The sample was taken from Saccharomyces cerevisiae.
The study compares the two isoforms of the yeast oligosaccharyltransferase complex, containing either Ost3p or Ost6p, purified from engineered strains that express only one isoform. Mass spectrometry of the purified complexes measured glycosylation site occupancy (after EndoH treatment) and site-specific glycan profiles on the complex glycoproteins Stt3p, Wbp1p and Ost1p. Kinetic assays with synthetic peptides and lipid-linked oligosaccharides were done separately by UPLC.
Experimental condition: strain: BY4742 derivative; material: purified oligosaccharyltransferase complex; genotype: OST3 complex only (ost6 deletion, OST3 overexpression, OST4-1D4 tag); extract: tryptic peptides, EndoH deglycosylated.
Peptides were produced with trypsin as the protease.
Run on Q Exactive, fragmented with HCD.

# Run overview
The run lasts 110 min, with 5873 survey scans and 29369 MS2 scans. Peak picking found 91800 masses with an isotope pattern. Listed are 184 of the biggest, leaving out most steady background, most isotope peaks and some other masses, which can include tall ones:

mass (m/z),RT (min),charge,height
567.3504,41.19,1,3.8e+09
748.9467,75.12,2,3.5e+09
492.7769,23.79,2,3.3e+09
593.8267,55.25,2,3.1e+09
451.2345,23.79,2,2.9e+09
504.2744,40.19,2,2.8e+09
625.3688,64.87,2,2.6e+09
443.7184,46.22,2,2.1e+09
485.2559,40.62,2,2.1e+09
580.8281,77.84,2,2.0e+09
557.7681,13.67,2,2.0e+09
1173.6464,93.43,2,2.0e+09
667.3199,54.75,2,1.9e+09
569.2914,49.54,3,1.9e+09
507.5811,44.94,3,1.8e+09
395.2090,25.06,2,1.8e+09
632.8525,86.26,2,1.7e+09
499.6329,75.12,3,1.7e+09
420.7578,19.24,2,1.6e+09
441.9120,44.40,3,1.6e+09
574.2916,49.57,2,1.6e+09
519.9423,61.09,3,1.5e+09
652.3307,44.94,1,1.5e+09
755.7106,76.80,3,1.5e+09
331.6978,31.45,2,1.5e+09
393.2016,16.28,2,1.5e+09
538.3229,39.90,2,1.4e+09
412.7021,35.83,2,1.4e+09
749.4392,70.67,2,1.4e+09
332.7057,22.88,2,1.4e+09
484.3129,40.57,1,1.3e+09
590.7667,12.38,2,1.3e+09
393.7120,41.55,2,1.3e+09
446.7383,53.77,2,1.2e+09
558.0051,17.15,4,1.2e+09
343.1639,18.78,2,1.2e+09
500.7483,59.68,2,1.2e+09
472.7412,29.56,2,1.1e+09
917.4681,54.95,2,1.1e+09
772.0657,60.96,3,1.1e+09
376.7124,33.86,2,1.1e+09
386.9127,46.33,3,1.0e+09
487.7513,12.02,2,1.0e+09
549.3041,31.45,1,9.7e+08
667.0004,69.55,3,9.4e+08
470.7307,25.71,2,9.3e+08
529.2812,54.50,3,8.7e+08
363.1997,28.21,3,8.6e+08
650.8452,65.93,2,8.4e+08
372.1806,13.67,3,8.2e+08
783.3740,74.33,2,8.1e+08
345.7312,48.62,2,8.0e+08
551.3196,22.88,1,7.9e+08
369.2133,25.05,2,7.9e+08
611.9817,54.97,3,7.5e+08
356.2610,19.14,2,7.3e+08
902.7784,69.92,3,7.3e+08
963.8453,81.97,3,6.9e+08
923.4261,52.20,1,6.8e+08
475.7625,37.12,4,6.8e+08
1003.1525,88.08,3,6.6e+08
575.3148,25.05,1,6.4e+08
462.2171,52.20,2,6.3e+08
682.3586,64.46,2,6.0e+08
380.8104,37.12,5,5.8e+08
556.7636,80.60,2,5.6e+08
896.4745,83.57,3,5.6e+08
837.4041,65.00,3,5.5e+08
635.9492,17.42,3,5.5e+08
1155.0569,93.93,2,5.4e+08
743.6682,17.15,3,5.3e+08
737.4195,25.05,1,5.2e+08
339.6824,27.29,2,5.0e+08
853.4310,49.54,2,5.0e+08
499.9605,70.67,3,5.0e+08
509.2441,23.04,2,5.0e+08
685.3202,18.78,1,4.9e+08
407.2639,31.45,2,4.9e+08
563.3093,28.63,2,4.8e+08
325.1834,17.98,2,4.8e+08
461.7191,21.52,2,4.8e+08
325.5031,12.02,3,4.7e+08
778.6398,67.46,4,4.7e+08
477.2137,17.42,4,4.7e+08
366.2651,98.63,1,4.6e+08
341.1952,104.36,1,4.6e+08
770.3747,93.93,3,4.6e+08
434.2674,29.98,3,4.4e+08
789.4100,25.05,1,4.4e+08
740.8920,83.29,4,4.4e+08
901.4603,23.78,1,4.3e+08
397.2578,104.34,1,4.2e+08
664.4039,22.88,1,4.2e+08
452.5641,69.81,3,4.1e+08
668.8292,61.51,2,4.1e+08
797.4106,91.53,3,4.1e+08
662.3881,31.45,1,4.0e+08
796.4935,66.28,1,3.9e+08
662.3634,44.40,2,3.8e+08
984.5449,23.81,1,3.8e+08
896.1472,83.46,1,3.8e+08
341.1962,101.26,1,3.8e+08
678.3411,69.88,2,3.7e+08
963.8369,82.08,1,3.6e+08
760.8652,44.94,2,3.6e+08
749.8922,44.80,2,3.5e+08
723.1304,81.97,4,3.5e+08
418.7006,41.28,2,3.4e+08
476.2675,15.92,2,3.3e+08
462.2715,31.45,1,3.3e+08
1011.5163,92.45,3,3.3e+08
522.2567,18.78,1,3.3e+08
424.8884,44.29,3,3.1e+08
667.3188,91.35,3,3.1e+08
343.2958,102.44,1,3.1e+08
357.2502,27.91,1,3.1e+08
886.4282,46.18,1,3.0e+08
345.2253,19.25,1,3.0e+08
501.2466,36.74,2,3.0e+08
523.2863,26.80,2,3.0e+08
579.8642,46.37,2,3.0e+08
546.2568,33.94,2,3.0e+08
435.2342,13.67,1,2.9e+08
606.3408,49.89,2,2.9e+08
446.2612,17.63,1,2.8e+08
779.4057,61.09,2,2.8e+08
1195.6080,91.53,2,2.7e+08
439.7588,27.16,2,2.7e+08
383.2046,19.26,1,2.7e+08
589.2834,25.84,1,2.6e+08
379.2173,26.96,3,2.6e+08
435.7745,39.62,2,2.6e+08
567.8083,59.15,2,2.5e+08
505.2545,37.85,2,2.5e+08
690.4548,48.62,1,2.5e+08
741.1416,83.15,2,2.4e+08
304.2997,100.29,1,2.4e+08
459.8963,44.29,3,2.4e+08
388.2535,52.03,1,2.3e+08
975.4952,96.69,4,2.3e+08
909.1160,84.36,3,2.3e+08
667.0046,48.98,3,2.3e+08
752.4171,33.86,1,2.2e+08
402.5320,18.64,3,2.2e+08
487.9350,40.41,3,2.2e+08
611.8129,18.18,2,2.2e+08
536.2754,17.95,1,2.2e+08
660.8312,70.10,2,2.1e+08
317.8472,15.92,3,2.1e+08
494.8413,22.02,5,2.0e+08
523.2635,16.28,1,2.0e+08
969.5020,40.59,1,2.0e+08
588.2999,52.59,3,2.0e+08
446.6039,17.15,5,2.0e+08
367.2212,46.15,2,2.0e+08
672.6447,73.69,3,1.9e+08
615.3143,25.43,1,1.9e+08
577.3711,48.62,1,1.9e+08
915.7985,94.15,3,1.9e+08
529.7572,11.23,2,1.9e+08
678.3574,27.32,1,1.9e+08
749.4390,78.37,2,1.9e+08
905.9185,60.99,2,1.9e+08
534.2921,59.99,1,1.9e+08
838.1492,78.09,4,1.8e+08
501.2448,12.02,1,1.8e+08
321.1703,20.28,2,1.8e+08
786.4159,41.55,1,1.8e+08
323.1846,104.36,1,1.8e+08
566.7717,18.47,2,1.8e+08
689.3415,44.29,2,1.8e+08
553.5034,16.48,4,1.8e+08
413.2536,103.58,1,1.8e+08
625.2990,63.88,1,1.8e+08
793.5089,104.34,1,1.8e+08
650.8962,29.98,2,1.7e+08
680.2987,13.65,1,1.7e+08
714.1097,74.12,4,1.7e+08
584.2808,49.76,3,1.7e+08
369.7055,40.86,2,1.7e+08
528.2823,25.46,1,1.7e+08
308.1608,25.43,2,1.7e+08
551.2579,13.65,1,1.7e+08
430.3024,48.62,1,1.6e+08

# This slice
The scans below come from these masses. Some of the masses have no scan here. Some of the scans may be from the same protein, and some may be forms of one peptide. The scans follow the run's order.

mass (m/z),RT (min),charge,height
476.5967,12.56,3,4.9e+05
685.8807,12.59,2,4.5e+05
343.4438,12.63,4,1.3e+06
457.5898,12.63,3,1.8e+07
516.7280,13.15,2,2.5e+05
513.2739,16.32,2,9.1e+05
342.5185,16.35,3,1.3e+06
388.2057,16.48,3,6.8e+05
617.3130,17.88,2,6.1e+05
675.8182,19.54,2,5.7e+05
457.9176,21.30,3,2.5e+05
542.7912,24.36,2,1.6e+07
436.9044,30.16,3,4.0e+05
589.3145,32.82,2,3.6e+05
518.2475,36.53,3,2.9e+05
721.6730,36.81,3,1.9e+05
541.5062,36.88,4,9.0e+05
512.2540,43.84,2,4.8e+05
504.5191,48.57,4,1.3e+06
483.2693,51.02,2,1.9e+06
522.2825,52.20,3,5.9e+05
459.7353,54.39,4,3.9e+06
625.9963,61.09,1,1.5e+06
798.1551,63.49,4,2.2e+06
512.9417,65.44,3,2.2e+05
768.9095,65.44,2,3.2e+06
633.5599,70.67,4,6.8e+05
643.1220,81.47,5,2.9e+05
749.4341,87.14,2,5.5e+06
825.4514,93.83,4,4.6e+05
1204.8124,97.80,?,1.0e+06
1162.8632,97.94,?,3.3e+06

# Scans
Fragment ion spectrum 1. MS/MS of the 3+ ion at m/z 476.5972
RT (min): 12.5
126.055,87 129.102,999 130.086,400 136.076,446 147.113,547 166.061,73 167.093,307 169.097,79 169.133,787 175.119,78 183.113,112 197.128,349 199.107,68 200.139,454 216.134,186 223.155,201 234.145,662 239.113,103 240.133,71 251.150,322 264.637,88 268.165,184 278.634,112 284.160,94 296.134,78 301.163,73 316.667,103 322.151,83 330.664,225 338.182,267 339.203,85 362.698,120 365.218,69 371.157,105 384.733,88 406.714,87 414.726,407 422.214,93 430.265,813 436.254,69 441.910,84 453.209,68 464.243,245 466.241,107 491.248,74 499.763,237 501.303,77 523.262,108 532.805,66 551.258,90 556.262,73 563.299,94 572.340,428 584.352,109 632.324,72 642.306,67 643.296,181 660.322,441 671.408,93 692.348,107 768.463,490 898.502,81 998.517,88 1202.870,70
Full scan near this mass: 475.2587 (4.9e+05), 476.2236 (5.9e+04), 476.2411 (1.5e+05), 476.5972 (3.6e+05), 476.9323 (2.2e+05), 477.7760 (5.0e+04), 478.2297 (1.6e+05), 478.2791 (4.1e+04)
Leading candidate: NLH(cam)THPVAAPVSK 55%; else (cam)-NLHTHPVAAPVSK 10%; else NLHTH(cam)PVAAPVSK 5%
Annotation, taking the likeliest candidate: 129.102 y1-H2O; 130.086 y1-NH3; 147.113 y1; 169.097 internal-AP; 169.133 internal-PV-CO; 197.128 internal-PV; 200.139 a2; 216.134 y2-H2O; 234.145 y2; 239.113 internal-TH; 240.133 internal-AAP; 268.165 internal-PVA; 284.160 internal-PVS; 296.134 internal-H(cam)T; 322.151 b5-NH3 2+; 330.664 b5 2+; 339.203 internal-PVAA; 384.733 y8 2+; 422.214 b3; 430.265 y4; 436.254 internal-PVAAP; 464.243 b8 2+; 491.248 b9-NH3 2+; 499.763 b9 2+; 501.303 y5; 523.262 b4; 572.340 y6; 632.324 a5; 642.306 b5-H2O; 643.296 b5-NH3; 660.322 b5; 671.408 y7; 768.463 y8; 998.517 b9

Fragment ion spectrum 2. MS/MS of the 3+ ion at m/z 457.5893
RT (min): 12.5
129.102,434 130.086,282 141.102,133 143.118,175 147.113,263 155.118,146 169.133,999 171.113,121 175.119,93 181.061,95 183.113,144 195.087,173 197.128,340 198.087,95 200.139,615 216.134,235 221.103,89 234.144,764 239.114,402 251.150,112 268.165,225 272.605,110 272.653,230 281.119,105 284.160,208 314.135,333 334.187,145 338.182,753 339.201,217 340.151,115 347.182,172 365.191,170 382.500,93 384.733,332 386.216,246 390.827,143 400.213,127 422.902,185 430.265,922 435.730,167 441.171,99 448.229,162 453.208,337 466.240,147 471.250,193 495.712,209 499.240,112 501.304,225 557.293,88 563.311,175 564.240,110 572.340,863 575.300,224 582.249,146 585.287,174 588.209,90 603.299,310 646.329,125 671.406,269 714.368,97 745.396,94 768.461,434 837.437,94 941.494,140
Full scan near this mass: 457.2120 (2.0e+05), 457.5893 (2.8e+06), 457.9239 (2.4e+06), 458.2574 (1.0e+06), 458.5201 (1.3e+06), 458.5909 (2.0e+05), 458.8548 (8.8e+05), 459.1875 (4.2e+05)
Leading candidate: NLHTHPVAAPVSK 99%
Annotation: 129.102 y1-H2O; 130.086 y1-NH3; 143.118 internal-VA-CO; 147.113 y1; 169.133 internal-PV-CO; 171.113 internal-VA; 197.128 internal-PV; 200.139 a2; 216.134 y2-H2O; 221.103 internal-HT-H2O; 234.144 y2; 239.114 internal-HT; 251.150 internal-LH; 268.165 internal-PVA; 284.160 internal-PVS; 334.187 internal-HPV; 339.201 internal-PVAA; 347.182 b3-H2O; 365.191 b3; 384.733 y8 2+; 400.213 b7 2+; 430.265 y4; 435.730 b8 2+; 448.229 b4-H2O; 466.240 b4; 471.250 b9 2+; 501.304 y5; 563.311 y11-H2O 2+; 572.340 y6; 575.300 a5; 585.287 b5-H2O; 603.299 b5; 671.406 y7; 768.461 y8; 941.494 b9

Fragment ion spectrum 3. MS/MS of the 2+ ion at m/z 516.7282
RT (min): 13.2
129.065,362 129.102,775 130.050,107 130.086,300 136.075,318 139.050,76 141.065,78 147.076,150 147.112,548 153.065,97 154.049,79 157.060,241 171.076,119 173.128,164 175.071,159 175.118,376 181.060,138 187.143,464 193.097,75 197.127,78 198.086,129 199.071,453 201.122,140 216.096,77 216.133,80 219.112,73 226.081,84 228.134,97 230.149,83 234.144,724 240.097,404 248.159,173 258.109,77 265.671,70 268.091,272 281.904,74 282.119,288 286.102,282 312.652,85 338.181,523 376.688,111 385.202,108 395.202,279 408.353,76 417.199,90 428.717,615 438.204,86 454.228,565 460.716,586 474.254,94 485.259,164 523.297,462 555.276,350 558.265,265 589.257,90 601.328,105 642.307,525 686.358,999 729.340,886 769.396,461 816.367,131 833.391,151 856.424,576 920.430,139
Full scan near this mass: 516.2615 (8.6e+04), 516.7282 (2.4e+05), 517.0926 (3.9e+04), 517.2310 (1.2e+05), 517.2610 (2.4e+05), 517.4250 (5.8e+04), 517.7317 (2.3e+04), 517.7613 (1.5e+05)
Leading candidate: (ac)-SSSSSTGYSK 99%
Annotation: 129.102 y1-H2O; 130.050 b1; 130.086 y1-NH3; 136.075 imm(Y); 147.112 y1; 199.071 b2-H2O; 216.133 y2-H2O; 234.144 y2; 286.102 b3-H2O; 312.652 y6-H2O 2+; 454.228 y4; 555.276 y5; 642.307 y6; 729.340 y7; 816.367 y8

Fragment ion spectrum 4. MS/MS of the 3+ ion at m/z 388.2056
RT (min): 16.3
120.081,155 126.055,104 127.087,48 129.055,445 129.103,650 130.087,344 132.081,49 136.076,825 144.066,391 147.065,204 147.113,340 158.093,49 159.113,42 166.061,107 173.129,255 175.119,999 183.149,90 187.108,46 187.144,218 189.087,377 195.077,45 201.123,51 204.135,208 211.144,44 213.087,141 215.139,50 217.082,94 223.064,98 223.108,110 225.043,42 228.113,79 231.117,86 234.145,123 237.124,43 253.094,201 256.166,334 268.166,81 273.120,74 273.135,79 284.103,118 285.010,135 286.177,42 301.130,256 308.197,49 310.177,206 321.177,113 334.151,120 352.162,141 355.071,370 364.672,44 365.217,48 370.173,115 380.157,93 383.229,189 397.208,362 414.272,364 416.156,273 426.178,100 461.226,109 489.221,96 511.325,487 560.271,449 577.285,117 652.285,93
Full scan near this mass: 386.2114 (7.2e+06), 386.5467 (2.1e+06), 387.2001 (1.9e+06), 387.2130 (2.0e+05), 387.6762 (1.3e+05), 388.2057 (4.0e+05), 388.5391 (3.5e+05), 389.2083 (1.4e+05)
Leading candidate: YHDVHPPLGK 99%
Annotation: 129.103 y1-H2O; 130.087 y1-NH3; 136.076 imm(Y); 147.113 y1; 159.113 y3 2+; 187.108 y2-NH3; 204.135 y2; 256.166 y5 2+; 268.166 internal-PLG; 273.135 a2; 301.130 b2; 308.197 internal-PPL; 352.162 internal-HDV; 365.217 internal-PPLG; 414.272 y4; 416.156 b3; 489.221 internal-HDVH; 511.325 y5; 652.285 b5

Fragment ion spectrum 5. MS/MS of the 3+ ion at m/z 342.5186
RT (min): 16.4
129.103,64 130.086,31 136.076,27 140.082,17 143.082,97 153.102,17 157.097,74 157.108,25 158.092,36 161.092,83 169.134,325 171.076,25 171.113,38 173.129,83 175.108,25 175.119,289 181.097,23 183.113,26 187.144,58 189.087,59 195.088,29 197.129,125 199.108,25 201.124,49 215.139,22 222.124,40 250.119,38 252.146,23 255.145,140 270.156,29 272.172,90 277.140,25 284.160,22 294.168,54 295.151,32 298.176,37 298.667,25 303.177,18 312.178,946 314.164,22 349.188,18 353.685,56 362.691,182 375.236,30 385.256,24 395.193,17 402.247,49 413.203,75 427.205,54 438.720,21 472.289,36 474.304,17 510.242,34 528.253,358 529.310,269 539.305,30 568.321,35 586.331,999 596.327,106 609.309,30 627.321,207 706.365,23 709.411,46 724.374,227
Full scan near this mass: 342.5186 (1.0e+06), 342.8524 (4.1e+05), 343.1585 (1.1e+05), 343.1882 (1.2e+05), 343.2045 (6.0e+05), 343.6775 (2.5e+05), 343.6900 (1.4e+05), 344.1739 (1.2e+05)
Leading candidate: ISTPVTDHR 99%
Annotation: 157.108 y1-H2O; 158.092 y1-NH3; 161.092 internal-ST-CO; 169.134 internal-PV-CO; 171.076 internal-ST-H2O; 171.113 internal-TP-CO; 173.129 a2; 175.119 y1; 181.097 internal-TP-H2O; 183.113 b2-H2O; 189.087 internal-ST; 197.129 internal-PV; 199.108 internal-TP; 201.124 b2; 284.160 b3-H2O; 294.168 y2-H2O; 295.151 y2-NH3; 298.176 internal-TPV; 312.178 y2; 314.164 y5 2+; 353.685 y6-H2O 2+; 362.691 y6 2+; 413.203 internal-PVTD; 427.205 y3; 510.242 y4-H2O; 528.253 y4; 609.309 y5-H2O; 627.321 y5; 706.365 y6-H2O; 724.374 y6

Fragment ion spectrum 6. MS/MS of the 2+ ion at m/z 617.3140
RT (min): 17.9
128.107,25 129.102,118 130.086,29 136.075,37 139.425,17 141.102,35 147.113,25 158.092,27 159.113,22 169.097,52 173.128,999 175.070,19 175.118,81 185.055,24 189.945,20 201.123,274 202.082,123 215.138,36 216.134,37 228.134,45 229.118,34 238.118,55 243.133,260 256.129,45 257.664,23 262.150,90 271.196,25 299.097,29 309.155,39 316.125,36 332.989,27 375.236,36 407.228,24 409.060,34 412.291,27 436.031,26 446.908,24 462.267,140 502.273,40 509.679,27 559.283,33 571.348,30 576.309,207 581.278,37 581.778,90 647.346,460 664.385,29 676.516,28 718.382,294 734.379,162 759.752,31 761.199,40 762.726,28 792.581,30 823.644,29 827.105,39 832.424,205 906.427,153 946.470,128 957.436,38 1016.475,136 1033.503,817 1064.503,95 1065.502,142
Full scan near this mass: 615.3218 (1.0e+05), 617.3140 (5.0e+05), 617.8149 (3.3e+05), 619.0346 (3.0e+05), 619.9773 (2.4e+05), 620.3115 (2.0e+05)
Leading candidate: TVSNNAANSLSR 99%
Annotation: 158.092 y1-NH3; 173.128 a2; 175.118 y1; 201.123 b2; 202.082 internal-SN; 262.150 y2; 316.125 internal-SNN; 375.236 y3; 462.267 y4; 559.283 y5-NH3; 576.309 y5; 647.346 y6; 718.382 y7; 832.424 y8; 946.470 y9; 1016.475 y10-NH3; 1033.503 y10

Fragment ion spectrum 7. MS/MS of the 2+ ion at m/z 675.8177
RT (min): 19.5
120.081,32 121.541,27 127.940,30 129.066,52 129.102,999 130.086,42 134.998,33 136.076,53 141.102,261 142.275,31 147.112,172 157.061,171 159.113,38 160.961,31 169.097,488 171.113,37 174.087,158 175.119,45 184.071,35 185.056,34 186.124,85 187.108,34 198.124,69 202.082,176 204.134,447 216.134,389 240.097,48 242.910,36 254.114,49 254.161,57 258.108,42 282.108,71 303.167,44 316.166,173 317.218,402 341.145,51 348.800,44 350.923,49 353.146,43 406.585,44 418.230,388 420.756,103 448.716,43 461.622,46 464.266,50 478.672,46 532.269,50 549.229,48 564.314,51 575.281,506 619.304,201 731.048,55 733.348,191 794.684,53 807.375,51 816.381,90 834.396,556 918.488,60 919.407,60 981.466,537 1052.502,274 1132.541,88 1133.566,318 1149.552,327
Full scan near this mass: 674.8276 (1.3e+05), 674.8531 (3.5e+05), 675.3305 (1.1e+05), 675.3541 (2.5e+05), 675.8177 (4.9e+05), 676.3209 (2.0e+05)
Leading candidate: NSPAFTNSNPSSK 99%
Annotation: 120.081 imm(F); 129.102 y1-H2O; 130.086 y1-NH3; 141.102 internal-PA-CO; 147.112 y1; 169.097 internal-PA; 174.087 a2; 184.071 b2-H2O; 185.056 b2-NH3; 202.082 b2; 216.134 y2-H2O; 282.108 b3-NH3; 303.167 y3-H2O; 316.166 internal-PAF; 353.146 b4-NH3; 418.230 y4; 532.269 y5; 575.281 y11 2+; 619.304 y6; 733.348 y7; 816.381 y8-H2O; 834.396 y8; 981.466 y9; 1052.502 y10; 1149.552 y11

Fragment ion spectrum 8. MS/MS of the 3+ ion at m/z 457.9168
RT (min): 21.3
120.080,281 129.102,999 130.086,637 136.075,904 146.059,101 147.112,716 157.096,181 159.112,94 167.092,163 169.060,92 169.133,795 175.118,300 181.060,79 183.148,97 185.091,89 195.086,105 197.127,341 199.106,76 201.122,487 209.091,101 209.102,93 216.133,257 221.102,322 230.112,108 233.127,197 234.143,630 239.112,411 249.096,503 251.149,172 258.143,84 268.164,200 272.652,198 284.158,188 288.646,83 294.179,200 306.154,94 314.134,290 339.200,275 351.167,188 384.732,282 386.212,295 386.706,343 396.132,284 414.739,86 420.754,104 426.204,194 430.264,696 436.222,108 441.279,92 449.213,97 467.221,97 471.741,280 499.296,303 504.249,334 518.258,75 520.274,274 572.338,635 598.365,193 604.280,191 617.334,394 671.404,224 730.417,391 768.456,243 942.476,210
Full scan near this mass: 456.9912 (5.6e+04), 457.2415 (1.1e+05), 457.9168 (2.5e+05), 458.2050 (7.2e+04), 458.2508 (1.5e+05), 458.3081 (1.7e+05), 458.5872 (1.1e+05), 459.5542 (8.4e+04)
Relative to scan 2, this peptide measures about 0.98 Da heavier. Shared peaks include that scan's y1, y2, y4, y6, y7, y8 and y8 2+. Shifted by that mass, divided by the ion's charge: scan 2's b4 to 467.221, b5 to 604.280, b8 2+ to 436.222, b9 to 942.476, b9 2+ to 471.741.
Leading candidate: N(deam)LHTHPVAAPVSK 95%
Annotation: 129.102 y1-H2O; 130.086 y1-NH3; 147.112 y1; 201.122 a2; 216.133 y2-H2O; 234.143 y2; 268.164 internal-PVA; 284.158 internal-PVS; 339.200 internal-PVAA; 351.167 b6 2+; 384.732 y8 2+; 430.264 y4; 436.222 b8 2+; 449.213 b4-H2O; 467.221 b4; 471.741 b9 2+; 572.338 y6; 604.280 b5; 671.404 y7; 768.456 y8; 942.476 b9

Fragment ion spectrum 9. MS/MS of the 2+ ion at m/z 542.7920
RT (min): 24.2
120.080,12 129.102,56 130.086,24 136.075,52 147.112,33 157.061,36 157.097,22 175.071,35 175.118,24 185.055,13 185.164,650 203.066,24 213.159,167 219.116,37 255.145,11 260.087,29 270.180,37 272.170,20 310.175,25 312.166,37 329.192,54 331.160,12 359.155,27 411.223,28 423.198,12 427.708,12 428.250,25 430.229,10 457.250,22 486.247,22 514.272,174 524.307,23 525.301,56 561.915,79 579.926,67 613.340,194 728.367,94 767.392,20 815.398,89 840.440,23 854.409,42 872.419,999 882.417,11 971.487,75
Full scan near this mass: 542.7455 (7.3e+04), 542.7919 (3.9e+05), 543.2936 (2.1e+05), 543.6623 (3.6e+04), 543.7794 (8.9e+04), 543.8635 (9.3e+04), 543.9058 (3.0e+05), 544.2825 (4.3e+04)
Leading candidate: LVGSDVGQGPR 99%
Annotation: 129.102 internal-VG-CO; 157.097 internal-VG; 175.071 internal-SD-CO; 175.118 y1; 185.055 internal-SD-H2O; 185.164 a2; 203.066 internal-SD; 213.159 b2; 255.145 y2-NH3; 260.087 internal-GSD; 270.180 b3; 272.170 y2; 312.166 y3-NH3; 329.192 y3; 359.155 internal-VGSD; 427.708 y9-H2O 2+; 457.250 y4; 486.247 y10 2+; 514.272 y5; 613.340 y6; 728.367 y7; 815.398 y8; 854.409 y9-H2O; 872.419 y9; 971.487 y10

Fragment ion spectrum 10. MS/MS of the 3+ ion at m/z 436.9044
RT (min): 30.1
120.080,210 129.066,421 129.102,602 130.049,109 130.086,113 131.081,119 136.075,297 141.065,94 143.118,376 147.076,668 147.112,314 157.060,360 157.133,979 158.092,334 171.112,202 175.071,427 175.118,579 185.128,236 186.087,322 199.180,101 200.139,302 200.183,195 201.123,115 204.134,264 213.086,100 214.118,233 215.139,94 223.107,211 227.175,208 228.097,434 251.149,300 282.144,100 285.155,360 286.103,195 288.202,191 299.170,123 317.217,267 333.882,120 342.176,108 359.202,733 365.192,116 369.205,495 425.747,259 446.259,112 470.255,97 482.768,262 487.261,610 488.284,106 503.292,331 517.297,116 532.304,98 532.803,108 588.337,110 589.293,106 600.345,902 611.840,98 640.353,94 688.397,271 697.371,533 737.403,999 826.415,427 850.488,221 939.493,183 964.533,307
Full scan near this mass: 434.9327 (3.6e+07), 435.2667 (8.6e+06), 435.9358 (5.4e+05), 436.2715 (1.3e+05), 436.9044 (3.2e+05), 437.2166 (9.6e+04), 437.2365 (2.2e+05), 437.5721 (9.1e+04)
Leading candidate: SSAVNLHLQPSR 99%
Annotation: 143.118 internal-AV-CO; 147.076 a2; 157.060 b2-H2O; 158.092 y1-NH3; 171.112 internal-AV; 175.071 b2; 175.118 y1; 214.118 internal-VN; 228.097 b3-H2O; 251.149 internal-LH; 285.155 internal-AVN; 342.176 y3-NH3; 359.202 y3; 365.192 internal-NLH; 369.205 y6 2+; 425.747 y7 2+; 482.768 y8 2+; 487.261 y4; 532.304 y9 2+; 532.803 y9 2+ isotope; 600.345 y5; 737.403 y6; 850.488 y7; 964.533 y8

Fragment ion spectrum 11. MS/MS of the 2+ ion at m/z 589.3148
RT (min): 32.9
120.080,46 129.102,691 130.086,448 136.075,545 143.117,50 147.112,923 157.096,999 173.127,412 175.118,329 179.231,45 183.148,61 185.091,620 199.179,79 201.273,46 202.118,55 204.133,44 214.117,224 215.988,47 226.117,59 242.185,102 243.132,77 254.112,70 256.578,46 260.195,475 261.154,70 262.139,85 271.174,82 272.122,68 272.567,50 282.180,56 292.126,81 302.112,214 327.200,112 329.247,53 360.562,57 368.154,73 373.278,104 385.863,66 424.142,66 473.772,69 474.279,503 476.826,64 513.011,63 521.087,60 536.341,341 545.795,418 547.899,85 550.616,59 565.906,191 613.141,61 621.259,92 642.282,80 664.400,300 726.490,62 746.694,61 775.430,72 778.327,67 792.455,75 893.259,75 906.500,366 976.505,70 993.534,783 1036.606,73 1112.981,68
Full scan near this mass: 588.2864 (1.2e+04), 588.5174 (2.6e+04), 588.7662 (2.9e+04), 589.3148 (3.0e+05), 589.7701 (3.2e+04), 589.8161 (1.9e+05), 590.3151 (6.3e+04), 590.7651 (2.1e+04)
Leading candidate: SPSNQQYLLK 99%
Annotation: 129.102 y1-H2O; 130.086 y1-NH3; 136.075 imm(Y); 147.112 y1; 157.096 a2; 185.091 b2; 242.185 y2-H2O; 254.112 b3-H2O; 260.195 y2; 272.122 b3; 292.126 internal-QY; 368.154 b4-H2O; 373.278 y3; 536.341 y4; 545.795 y9 2+; 642.282 b6; 664.400 y5; 775.430 y6-NH3; 792.455 y6; 906.500 y7; 976.505 y8-NH3; 993.534 y8

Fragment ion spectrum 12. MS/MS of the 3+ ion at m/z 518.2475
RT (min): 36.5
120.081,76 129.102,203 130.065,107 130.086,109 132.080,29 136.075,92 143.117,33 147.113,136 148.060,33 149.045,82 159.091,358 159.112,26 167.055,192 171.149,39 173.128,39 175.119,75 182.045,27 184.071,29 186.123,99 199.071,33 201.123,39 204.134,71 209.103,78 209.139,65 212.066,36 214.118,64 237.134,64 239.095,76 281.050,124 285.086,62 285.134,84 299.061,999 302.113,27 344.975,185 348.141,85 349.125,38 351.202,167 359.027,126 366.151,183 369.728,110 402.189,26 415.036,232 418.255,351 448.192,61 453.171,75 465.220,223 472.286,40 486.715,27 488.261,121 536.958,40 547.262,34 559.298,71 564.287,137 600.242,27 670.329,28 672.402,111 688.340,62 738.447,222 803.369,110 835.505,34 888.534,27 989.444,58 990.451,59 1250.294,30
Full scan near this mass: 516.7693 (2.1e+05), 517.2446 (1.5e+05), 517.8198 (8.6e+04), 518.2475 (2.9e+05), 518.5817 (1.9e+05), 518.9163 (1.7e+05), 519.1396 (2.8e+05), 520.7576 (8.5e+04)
Leading candidate: NNHVVWDEAHFGK 99%
Annotation: 120.081 imm(F); 129.102 y1-H2O; 130.086 y1-NH3; 147.113 y1; 159.091 imm(W); 186.123 y2-H2O; 204.134 y2; 212.066 b2-NH3; 348.141 b3-H2O; 349.125 b3-NH3; 351.202 y3; 366.151 b3; 402.189 y7 2+; 448.192 b4-NH3; 453.171 internal-DEAH; 465.220 b4; 486.715 y8-NH3 2+; 488.261 y4; 547.262 b5-NH3; 559.298 y5; 564.287 b5; 670.329 y6-H2O; 688.340 y6; 803.369 y7; 989.444 y8; 990.451 y8 isotope

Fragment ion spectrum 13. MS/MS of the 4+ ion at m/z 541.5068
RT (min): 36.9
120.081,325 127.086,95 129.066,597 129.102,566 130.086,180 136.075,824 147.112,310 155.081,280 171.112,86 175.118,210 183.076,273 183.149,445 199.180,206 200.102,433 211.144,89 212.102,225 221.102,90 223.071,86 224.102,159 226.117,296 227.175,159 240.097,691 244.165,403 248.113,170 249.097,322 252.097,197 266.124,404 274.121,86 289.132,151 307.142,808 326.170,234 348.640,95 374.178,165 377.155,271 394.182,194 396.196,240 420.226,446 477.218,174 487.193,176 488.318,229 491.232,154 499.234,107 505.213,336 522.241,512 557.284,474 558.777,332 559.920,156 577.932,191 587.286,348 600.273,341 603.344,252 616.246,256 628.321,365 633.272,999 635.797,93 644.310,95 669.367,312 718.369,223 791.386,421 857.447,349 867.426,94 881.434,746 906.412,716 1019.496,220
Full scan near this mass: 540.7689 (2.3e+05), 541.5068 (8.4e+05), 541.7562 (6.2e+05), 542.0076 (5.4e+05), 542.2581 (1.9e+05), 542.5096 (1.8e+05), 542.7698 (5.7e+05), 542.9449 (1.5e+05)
Leading candidate: EQQHQPQNGPLDYAHIC(cam)K 99%
Annotation: 127.086 internal-GP-CO; 129.102 y1-H2O; 130.086 y1-NH3; 136.075 imm(Y); 147.112 y1; 155.081 internal-GP; 183.149 internal-PL-CO; 211.144 internal-PL; 226.117 internal-QP; 240.097 b2-H2O; 266.124 internal-QH; 274.121 internal-IC(cam); 289.132 y2-H2O; 307.142 y2; 326.170 internal-PLD; 394.182 internal-QQH; 396.196 y6 2+; 420.226 y3; 487.193 internal-DYAH; 491.232 internal-QHQP; 505.213 b4-H2O; 522.241 internal-QQHQ; 557.284 y4; 558.777 y9 2+; 587.286 y10 2+; 628.321 y5; 633.272 b5-H2O; 635.797 y11-NH3 2+; 644.310 y11 2+; 791.386 y6; 906.412 y7; 1019.496 y8

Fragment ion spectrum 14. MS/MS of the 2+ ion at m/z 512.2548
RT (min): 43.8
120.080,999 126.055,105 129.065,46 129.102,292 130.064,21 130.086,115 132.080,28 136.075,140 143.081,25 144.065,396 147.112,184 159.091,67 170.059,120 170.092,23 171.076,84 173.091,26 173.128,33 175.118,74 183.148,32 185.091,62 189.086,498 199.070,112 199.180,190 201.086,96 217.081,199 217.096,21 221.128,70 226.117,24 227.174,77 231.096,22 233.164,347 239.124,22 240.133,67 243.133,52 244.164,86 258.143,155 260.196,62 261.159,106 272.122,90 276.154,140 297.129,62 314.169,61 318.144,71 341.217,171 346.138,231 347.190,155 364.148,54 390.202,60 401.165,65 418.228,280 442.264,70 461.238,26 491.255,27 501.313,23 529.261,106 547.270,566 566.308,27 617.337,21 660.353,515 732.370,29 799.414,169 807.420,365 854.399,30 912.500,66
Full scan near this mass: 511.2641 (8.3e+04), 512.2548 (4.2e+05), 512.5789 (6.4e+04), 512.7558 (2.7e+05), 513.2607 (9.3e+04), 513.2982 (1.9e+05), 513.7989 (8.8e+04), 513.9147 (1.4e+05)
Leading candidate: DTFIEAAEK 99%
Annotation: 120.080 imm(F); 129.102 y1-H2O; 130.086 y1-NH3; 143.081 internal-AA; 147.112 y1; 173.091 internal-EA-CO; 189.086 a2; 199.070 b2-H2O; 201.086 internal-EA; 217.081 b2; 233.164 internal-FI-CO; 243.133 internal-IE; 258.143 y2-H2O; 261.159 internal-FI; 272.122 internal-EAA; 276.154 y2; 314.169 internal-IEA; 346.138 b3-H2O; 347.190 y3; 364.148 b3; 390.202 internal-FIE; 401.165 internal-EAAE; 418.228 y4; 461.238 internal-FIEA; 529.261 y5-H2O; 547.270 y5; 660.353 y6; 807.420 y7

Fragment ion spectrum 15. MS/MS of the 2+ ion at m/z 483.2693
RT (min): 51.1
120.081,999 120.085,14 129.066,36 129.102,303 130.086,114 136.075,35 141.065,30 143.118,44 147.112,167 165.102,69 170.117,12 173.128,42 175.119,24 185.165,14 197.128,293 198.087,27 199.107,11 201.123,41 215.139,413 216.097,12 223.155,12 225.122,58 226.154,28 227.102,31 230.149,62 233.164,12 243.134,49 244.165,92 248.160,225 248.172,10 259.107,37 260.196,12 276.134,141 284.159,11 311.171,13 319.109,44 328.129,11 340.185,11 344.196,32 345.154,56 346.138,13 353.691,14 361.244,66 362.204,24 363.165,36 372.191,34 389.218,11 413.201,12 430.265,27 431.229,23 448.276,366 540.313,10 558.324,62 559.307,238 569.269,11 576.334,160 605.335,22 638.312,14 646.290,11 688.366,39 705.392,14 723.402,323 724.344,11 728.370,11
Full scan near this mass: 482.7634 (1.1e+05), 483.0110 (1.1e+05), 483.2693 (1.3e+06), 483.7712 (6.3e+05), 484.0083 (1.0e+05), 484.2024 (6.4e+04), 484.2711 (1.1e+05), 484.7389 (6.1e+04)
Leading candidate: ELFQSLTK 99%
Annotation: 120.081 imm(F); 129.102 y1-H2O; 130.086 y1-NH3; 147.112 y1; 173.128 internal-SL-CO; 198.087 internal-QS-H2O; 201.123 internal-SL; 215.139 a2; 216.097 internal-QS; 225.122 b2-H2O; 230.149 y2-H2O; 243.134 b2; 248.160 y2; 276.134 internal-FQ; 345.154 internal-FQS-H2O; 353.691 y6-NH3 2+; 361.244 y3; 362.204 y6 2+; 363.165 internal-FQS; 372.191 b3-H2O; 389.218 internal-LFQ; 430.265 y4-H2O; 448.276 y4; 558.324 y5-H2O; 559.307 y5-NH3; 576.334 y5; 705.392 y6-H2O; 723.402 y6

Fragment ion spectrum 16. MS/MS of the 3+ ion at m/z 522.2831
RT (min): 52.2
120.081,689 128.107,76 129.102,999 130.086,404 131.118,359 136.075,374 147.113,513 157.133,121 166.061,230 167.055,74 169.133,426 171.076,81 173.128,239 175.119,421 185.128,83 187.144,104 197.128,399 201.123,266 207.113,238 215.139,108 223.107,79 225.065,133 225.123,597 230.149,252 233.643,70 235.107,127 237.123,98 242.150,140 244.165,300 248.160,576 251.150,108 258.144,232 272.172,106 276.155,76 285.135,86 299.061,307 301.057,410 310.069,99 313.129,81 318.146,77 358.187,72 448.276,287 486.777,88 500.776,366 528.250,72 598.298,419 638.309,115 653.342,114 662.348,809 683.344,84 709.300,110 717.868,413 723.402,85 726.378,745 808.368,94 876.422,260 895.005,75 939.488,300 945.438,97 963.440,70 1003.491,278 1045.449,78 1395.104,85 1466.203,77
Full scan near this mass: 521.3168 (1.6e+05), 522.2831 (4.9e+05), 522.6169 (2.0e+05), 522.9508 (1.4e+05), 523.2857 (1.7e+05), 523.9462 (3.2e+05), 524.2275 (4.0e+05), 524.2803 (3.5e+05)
Against scan 15, this peptide measures about 599.30 Da heavier. The peaks in common include that scan's y1, y2, y4 and y6.
Leading candidate: IQSDRELFQSLTK 99%
Annotation: 120.081 imm(F); 129.102 y1-H2O; 130.086 y1-NH3; 147.113 y1; 225.123 b2-NH3; 230.149 y2-H2O; 242.150 b2; 248.160 y2; 448.276 y4; 653.342 y11-H2O 2+; 662.348 y11 2+; 717.868 y12-NH3 2+; 723.402 y6; 726.378 y12 2+

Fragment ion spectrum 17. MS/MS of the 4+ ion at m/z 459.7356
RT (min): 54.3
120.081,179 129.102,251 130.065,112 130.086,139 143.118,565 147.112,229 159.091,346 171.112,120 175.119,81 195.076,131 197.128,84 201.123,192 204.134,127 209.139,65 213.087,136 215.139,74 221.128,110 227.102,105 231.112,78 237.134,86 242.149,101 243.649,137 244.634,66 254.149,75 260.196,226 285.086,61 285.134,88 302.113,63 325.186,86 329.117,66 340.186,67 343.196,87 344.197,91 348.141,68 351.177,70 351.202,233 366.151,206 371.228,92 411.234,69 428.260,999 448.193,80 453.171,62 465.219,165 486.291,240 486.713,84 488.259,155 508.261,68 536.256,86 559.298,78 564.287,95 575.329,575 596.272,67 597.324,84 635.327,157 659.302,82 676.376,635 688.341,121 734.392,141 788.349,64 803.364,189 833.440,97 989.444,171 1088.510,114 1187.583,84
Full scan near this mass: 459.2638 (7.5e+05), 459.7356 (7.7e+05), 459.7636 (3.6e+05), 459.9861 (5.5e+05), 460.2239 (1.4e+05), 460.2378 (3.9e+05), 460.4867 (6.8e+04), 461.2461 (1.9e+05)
Against scan 12, this peptide measures about 283.19 Da heavier. Shared peaks include scan 12's y1, y2, y3, y4, y5, y6, y7 and y8.
Leading candidate: IGINNHVVWDEAHFGK 99%
Annotation: 120.081 imm(F); 129.102 y1-H2O; 130.086 y1-NH3; 143.118 a2; 147.112 y1; 159.091 imm(W); 171.112 b2; 204.134 y2; 244.634 y4 2+; 351.177 internal-NHV; 351.202 y3; 366.151 internal-NNH; 453.171 internal-DEAH; 465.219 internal-NNHV; 486.713 y8-NH3 2+; 488.259 y4; 559.298 y5; 688.341 y6; 803.364 y7; 989.444 y8; 1088.510 y9; 1187.583 y10

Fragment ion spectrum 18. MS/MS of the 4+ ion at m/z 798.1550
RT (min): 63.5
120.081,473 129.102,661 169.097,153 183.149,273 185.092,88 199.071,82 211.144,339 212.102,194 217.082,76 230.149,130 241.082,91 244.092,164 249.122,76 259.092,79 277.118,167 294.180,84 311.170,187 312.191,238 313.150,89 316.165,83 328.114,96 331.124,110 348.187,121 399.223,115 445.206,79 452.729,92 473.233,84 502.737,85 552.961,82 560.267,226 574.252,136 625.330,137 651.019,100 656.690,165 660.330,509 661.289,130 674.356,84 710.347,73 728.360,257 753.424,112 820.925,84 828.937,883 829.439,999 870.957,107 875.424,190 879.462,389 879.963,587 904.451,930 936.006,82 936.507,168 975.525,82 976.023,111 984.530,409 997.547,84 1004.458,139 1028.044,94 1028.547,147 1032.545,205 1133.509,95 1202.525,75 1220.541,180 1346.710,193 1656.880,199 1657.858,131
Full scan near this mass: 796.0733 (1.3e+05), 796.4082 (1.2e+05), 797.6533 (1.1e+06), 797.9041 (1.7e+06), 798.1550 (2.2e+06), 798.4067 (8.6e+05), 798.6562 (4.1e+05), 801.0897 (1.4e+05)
Leading candidate: TKNESPAFEESPLTPNVSNLKPFPSQSNK with an M+2 precursor 99%
Annotation: 120.081 imm(F); 129.102 y1-H2O; 169.097 internal-PA; 183.149 internal-PL-CO; 185.092 internal-SP; 199.071 internal-ES-H2O; 211.144 internal-PL; 212.102 internal-PN; 217.082 internal-ES; 230.149 b2; 241.082 internal-EE-H2O; 244.092 internal-NE; 249.122 internal-FE-CO; 259.092 internal-EE; 277.118 internal-FE; 294.180 internal-PLT-H2O; 311.170 internal-PNV; 312.191 internal-PLT; 313.150 internal-TPN; 316.165 internal-PAF; 331.124 internal-NES; 348.187 y3; 399.223 internal-SPLT; 445.206 internal-PAFE; 452.729 y8 2+; 473.233 b4; 502.737 b9 2+; 552.961 y15 3+; 560.267 b5; 574.252 internal-PAFEE; 625.330 internal-PNVSNL; 656.690 y18 3+; 660.330 y6; 710.347 b7-H2O; 728.360 b7; 828.937 y15 2+; 829.439 y15 2+ isotope; 875.424 b8; 879.462 y16 2+; 879.963 y16 2+ isotope; 904.451 y8; 936.006 y17 2+; 936.507 y17 2+ isotope; 975.525 y18-H2O 2+; 976.023 y18-NH3 2+; 984.530 y18 2+; 1004.458 b9; 1028.044 y19 2+; 1028.547 y19 2+ isotope; 1032.545 y9; 1133.509 b10; 1202.525 b11-H2O; 1220.541 b11; 1346.710 y12; 1656.880 y15

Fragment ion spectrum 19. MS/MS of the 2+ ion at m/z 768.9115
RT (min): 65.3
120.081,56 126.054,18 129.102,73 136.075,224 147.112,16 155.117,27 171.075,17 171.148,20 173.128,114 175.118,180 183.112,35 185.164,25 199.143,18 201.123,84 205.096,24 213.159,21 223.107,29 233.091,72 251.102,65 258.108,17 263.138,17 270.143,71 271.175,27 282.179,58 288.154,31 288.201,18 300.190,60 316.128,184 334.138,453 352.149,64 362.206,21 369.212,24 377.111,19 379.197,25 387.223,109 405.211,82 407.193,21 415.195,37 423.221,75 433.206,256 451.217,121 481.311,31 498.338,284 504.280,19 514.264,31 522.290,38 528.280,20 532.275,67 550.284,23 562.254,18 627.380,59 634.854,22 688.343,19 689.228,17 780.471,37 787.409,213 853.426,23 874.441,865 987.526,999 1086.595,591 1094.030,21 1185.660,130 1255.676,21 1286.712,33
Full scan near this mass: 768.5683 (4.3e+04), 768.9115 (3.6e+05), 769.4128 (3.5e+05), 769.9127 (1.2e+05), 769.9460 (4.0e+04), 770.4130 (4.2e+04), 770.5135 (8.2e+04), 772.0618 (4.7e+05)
Leading candidate: YSTVVISC(cam)EPIIR 99%
Annotation: 136.075 imm(Y); 171.148 internal-VV-CO; 173.128 internal-TV-CO; 175.118 y1; 183.112 internal-TV-H2O; 185.164 internal-VI-CO; 199.143 internal-VV; 201.123 internal-TV; 213.159 internal-VI; 223.107 a2; 233.091 b2-H2O; 251.102 b2; 270.143 internal-STV-H2O; 271.175 y2-NH3; 282.179 internal-TVV-H2O; 288.154 internal-STV; 288.201 y2; 300.190 internal-TVV; 334.138 b3-H2O; 352.149 b3; 377.111 internal-SC(cam)E; 387.223 internal-STVV; 423.221 a4; 433.206 b4-H2O; 451.217 b4; 481.311 y4-NH3; 498.338 y4; 522.290 a5; 532.275 b5-H2O; 550.284 b5; 627.380 y5; 634.854 y11-H2O 2+; 787.409 y6; 874.441 y7; 987.526 y8; 1086.595 y9; 1185.660 y10; 1286.712 y11

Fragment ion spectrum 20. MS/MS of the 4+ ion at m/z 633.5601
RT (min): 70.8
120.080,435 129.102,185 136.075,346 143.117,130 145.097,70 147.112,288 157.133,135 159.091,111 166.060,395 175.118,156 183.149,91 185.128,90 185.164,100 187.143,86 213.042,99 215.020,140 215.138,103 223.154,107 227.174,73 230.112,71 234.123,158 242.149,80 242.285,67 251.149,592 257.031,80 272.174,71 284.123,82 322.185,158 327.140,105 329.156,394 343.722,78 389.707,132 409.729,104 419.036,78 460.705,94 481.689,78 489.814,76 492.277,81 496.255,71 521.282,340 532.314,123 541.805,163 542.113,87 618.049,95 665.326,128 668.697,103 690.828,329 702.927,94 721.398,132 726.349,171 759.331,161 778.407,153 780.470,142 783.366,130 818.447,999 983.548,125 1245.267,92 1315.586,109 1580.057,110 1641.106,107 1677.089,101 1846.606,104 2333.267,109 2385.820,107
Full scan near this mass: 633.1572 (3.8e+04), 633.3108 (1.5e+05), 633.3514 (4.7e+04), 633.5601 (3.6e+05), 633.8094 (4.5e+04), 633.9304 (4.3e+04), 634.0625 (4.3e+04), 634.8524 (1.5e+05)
Leading candidate: IHFDLLSHSGTGDANM(ox)PSLFQAR with an M+1 precursor 90%
Annotation: 120.080 imm(F); 175.118 y1; 223.154 a2; 251.149 b2; 409.729 y7 2+; 521.282 y4; 690.828 b13 2+; 721.398 y6; 726.349 b14 2+; 783.366 b15 2+; 818.447 y7

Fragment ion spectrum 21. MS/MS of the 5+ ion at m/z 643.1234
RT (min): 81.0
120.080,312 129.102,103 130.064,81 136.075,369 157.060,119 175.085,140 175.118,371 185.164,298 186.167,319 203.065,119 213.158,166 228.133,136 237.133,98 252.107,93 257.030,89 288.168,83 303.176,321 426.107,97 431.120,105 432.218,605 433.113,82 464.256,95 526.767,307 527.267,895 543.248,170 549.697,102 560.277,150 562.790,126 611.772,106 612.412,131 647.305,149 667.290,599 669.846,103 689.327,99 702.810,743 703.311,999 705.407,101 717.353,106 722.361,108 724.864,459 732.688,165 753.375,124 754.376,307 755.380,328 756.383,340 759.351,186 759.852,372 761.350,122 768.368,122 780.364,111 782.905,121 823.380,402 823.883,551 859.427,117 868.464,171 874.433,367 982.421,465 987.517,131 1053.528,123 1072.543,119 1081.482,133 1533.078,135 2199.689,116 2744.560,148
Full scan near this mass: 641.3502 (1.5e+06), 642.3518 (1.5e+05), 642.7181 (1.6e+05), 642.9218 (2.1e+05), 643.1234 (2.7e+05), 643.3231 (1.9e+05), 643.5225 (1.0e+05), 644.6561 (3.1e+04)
Leading candidate: SDTYRFPDVHDAIQVQVNHLLNSQEQR with an M+2 precursor 98%
Annotation: 120.080 imm(F); 136.075 imm(Y); 175.118 y1; 203.065 b2; 228.133 internal-QV; 237.133 internal-VH; 252.107 internal-NH; 303.176 y2; 432.218 y3; 464.256 internal-VNHL; 543.248 y4-NH3; 560.277 y4; 562.790 y9 2+; 647.305 y5; 667.290 b11 2+; 702.810 b12 2+; 703.311 b12 2+ isotope; 724.864 y12-NH3 2+; 759.351 b13 2+; 759.852 b13 2+ isotope; 761.350 y6; 782.905 y13 2+; 823.380 b14 2+; 823.883 b14 2+ isotope; 874.433 y7; 982.421 b8; 987.517 y8; 1081.482 b9

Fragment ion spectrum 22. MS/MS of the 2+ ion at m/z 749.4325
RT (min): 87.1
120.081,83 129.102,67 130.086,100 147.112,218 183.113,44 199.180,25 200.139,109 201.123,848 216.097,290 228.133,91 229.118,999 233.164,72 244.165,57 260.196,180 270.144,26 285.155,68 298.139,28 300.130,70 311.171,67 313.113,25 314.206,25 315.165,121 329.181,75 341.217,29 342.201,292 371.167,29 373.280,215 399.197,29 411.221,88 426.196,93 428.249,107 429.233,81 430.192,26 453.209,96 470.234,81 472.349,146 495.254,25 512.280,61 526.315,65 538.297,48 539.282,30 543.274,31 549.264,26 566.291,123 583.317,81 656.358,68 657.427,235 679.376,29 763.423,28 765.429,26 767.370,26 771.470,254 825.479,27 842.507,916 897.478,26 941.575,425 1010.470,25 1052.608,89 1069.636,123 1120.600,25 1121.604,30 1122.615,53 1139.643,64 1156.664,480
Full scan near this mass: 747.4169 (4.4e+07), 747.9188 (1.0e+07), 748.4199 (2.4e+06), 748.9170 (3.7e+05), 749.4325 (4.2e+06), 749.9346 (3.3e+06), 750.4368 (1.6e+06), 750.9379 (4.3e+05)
Leading candidate: none found

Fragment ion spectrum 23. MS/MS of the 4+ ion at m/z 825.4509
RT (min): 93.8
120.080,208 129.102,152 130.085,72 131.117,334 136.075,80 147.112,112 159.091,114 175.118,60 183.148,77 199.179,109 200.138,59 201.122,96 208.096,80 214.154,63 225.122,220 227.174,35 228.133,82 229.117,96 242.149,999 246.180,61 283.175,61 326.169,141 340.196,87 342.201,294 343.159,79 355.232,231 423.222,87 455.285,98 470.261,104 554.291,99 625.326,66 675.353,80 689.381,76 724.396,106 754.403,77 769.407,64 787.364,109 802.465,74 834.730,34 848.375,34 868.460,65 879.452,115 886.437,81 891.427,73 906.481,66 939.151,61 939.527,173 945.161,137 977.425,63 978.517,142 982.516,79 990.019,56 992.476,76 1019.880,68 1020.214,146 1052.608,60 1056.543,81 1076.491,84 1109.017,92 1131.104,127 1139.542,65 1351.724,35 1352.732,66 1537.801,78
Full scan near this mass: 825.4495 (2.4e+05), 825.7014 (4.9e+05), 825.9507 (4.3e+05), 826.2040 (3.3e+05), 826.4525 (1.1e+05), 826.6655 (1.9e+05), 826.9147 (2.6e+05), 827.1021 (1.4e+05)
Leading candidate: LQIIDLLNDPGKGGDIVWNNALHLSNELVK 90%
Annotation: 129.102 y1-H2O; 130.085 y1-NH3; 147.112 y1; 159.091 imm(W); 199.179 internal-II-CO; 200.138 internal-LN-CO; 201.122 internal-LS; 214.154 a2; 225.122 b2-NH3; 227.174 internal-II; 228.133 internal-LN; 229.117 internal-ID; 242.149 b2; 246.180 y2; 283.175 internal-PGK; 340.196 internal-PGKG; 342.201 internal-IID; 343.159 internal-LND; 355.232 b3; 455.285 internal-IIDL; 470.261 y8 2+; 689.381 y6; 754.403 y21 3+; 769.407 y13 2+; 802.465 y7; 868.460 y24 3+; 939.527 y8; 990.019 y18 2+; 1019.880 y28 3+; 1020.214 y28 3+ isotope; 1052.608 y9; 1131.104 y21 2+; 1351.724 y12; 1537.801 y13

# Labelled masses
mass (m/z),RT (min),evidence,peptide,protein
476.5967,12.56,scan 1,NLH(cam)THPVAAPVSK (uncertain),"PMT2, if the peptide is right"
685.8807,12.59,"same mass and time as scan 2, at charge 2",NLHTHPVAAPVSK,PMT2
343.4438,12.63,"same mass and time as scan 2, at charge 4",NLHTHPVAAPVSK,PMT2
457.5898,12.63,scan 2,NLHTHPVAAPVSK,PMT2
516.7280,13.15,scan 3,(ac)-SSSSSTGYSK,PMT2
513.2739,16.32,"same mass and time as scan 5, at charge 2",ISTPVTDHR,ORM2
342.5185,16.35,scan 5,ISTPVTDHR,ORM2
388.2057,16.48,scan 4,YHDVHPPLGK,PMT2 (or a close relative)
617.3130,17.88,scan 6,TVSNNAANSLSR,VHS2
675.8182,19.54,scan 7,NSPAFTNSNPSSK,VHS2
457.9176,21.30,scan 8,N(deam)LHTHPVAAPVSK,PMT2
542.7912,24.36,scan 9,LVGSDVGQGPR,PMT2
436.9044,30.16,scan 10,SSAVNLHLQPSR,VHS2
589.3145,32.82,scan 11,SPSNQQYLLK,VHS2
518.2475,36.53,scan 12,NNHVVWDEAHFGK,PMT2 (or a close relative)
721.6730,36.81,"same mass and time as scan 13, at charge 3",EQQHQPQNGPLDYAHIC(cam)K,YBR126W-A
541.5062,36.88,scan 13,EQQHQPQNGPLDYAHIC(cam)K,YBR126W-A
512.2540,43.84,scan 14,DTFIEAAEK,BIG1
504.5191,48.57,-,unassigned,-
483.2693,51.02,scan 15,ELFQSLTK,SSH1
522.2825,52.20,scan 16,IQSDRELFQSLTK,SSH1
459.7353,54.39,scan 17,IGINNHVVWDEAHFGK,PMT2
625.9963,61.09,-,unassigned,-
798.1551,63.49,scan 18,TKNESPAFEESPLTPNVSNLKPFPSQSNK with an M+2 precursor,ORM2
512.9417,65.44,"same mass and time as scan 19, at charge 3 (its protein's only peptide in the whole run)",YSTVVISC(cam)EPIIR,BXI1 (rests on one peptide)
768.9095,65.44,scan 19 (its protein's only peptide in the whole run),YSTVVISC(cam)EPIIR,BXI1 (rests on one peptide)
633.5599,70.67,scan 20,IHFDLLSHSGTGDANM(ox)PSLFQAR with an M+1 precursor,PMT2
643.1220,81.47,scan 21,SDTYRFPDVHDAIQVQVNHLLNSQEQR with an M+2 precursor,GPI17
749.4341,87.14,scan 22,unassigned,-
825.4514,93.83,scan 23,LQIIDLLNDPGKGGDIVWNNALHLSNELVK,GPI17
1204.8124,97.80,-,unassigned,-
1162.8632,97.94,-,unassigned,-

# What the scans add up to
- Scans 2, 3, 4, 8, 9, 12, 17 and 20: 7 peptides of Dolichyl-phosphate-mannose--protein mannosyltransferase 2 (PMT2, P31382). These scans cover residues 2-11, 83-98, 109-118, 307-340 and 426-438 of its 759 residues. 2 of the peptides could also come from a close relative. Scan 1 may belong here too.
- Scans 5 and 18: 2 peptides of Protein ORM2 (ORM2, Q06144). These scans cover residues 5-42 of its 216 residues.
- Scans 6, 7, 10 and 11: 4 peptides of Protein VHS2 (VHS2, P40463). These scans cover residues 51-62, 87-98, 301-310 and 408-420 of its 436 residues.
- Scans 15 and 16: 2 peptides of Sec sixty-one protein homolog (SSH1, P38353). These scans cover residues 109-121 of its 490 residues.
- Scans 21 and 23: 2 peptides of GPI transamidase component GPI17 (GPI17, Q04080). These scans cover residues 63-89 and 422-451 of its 534 residues.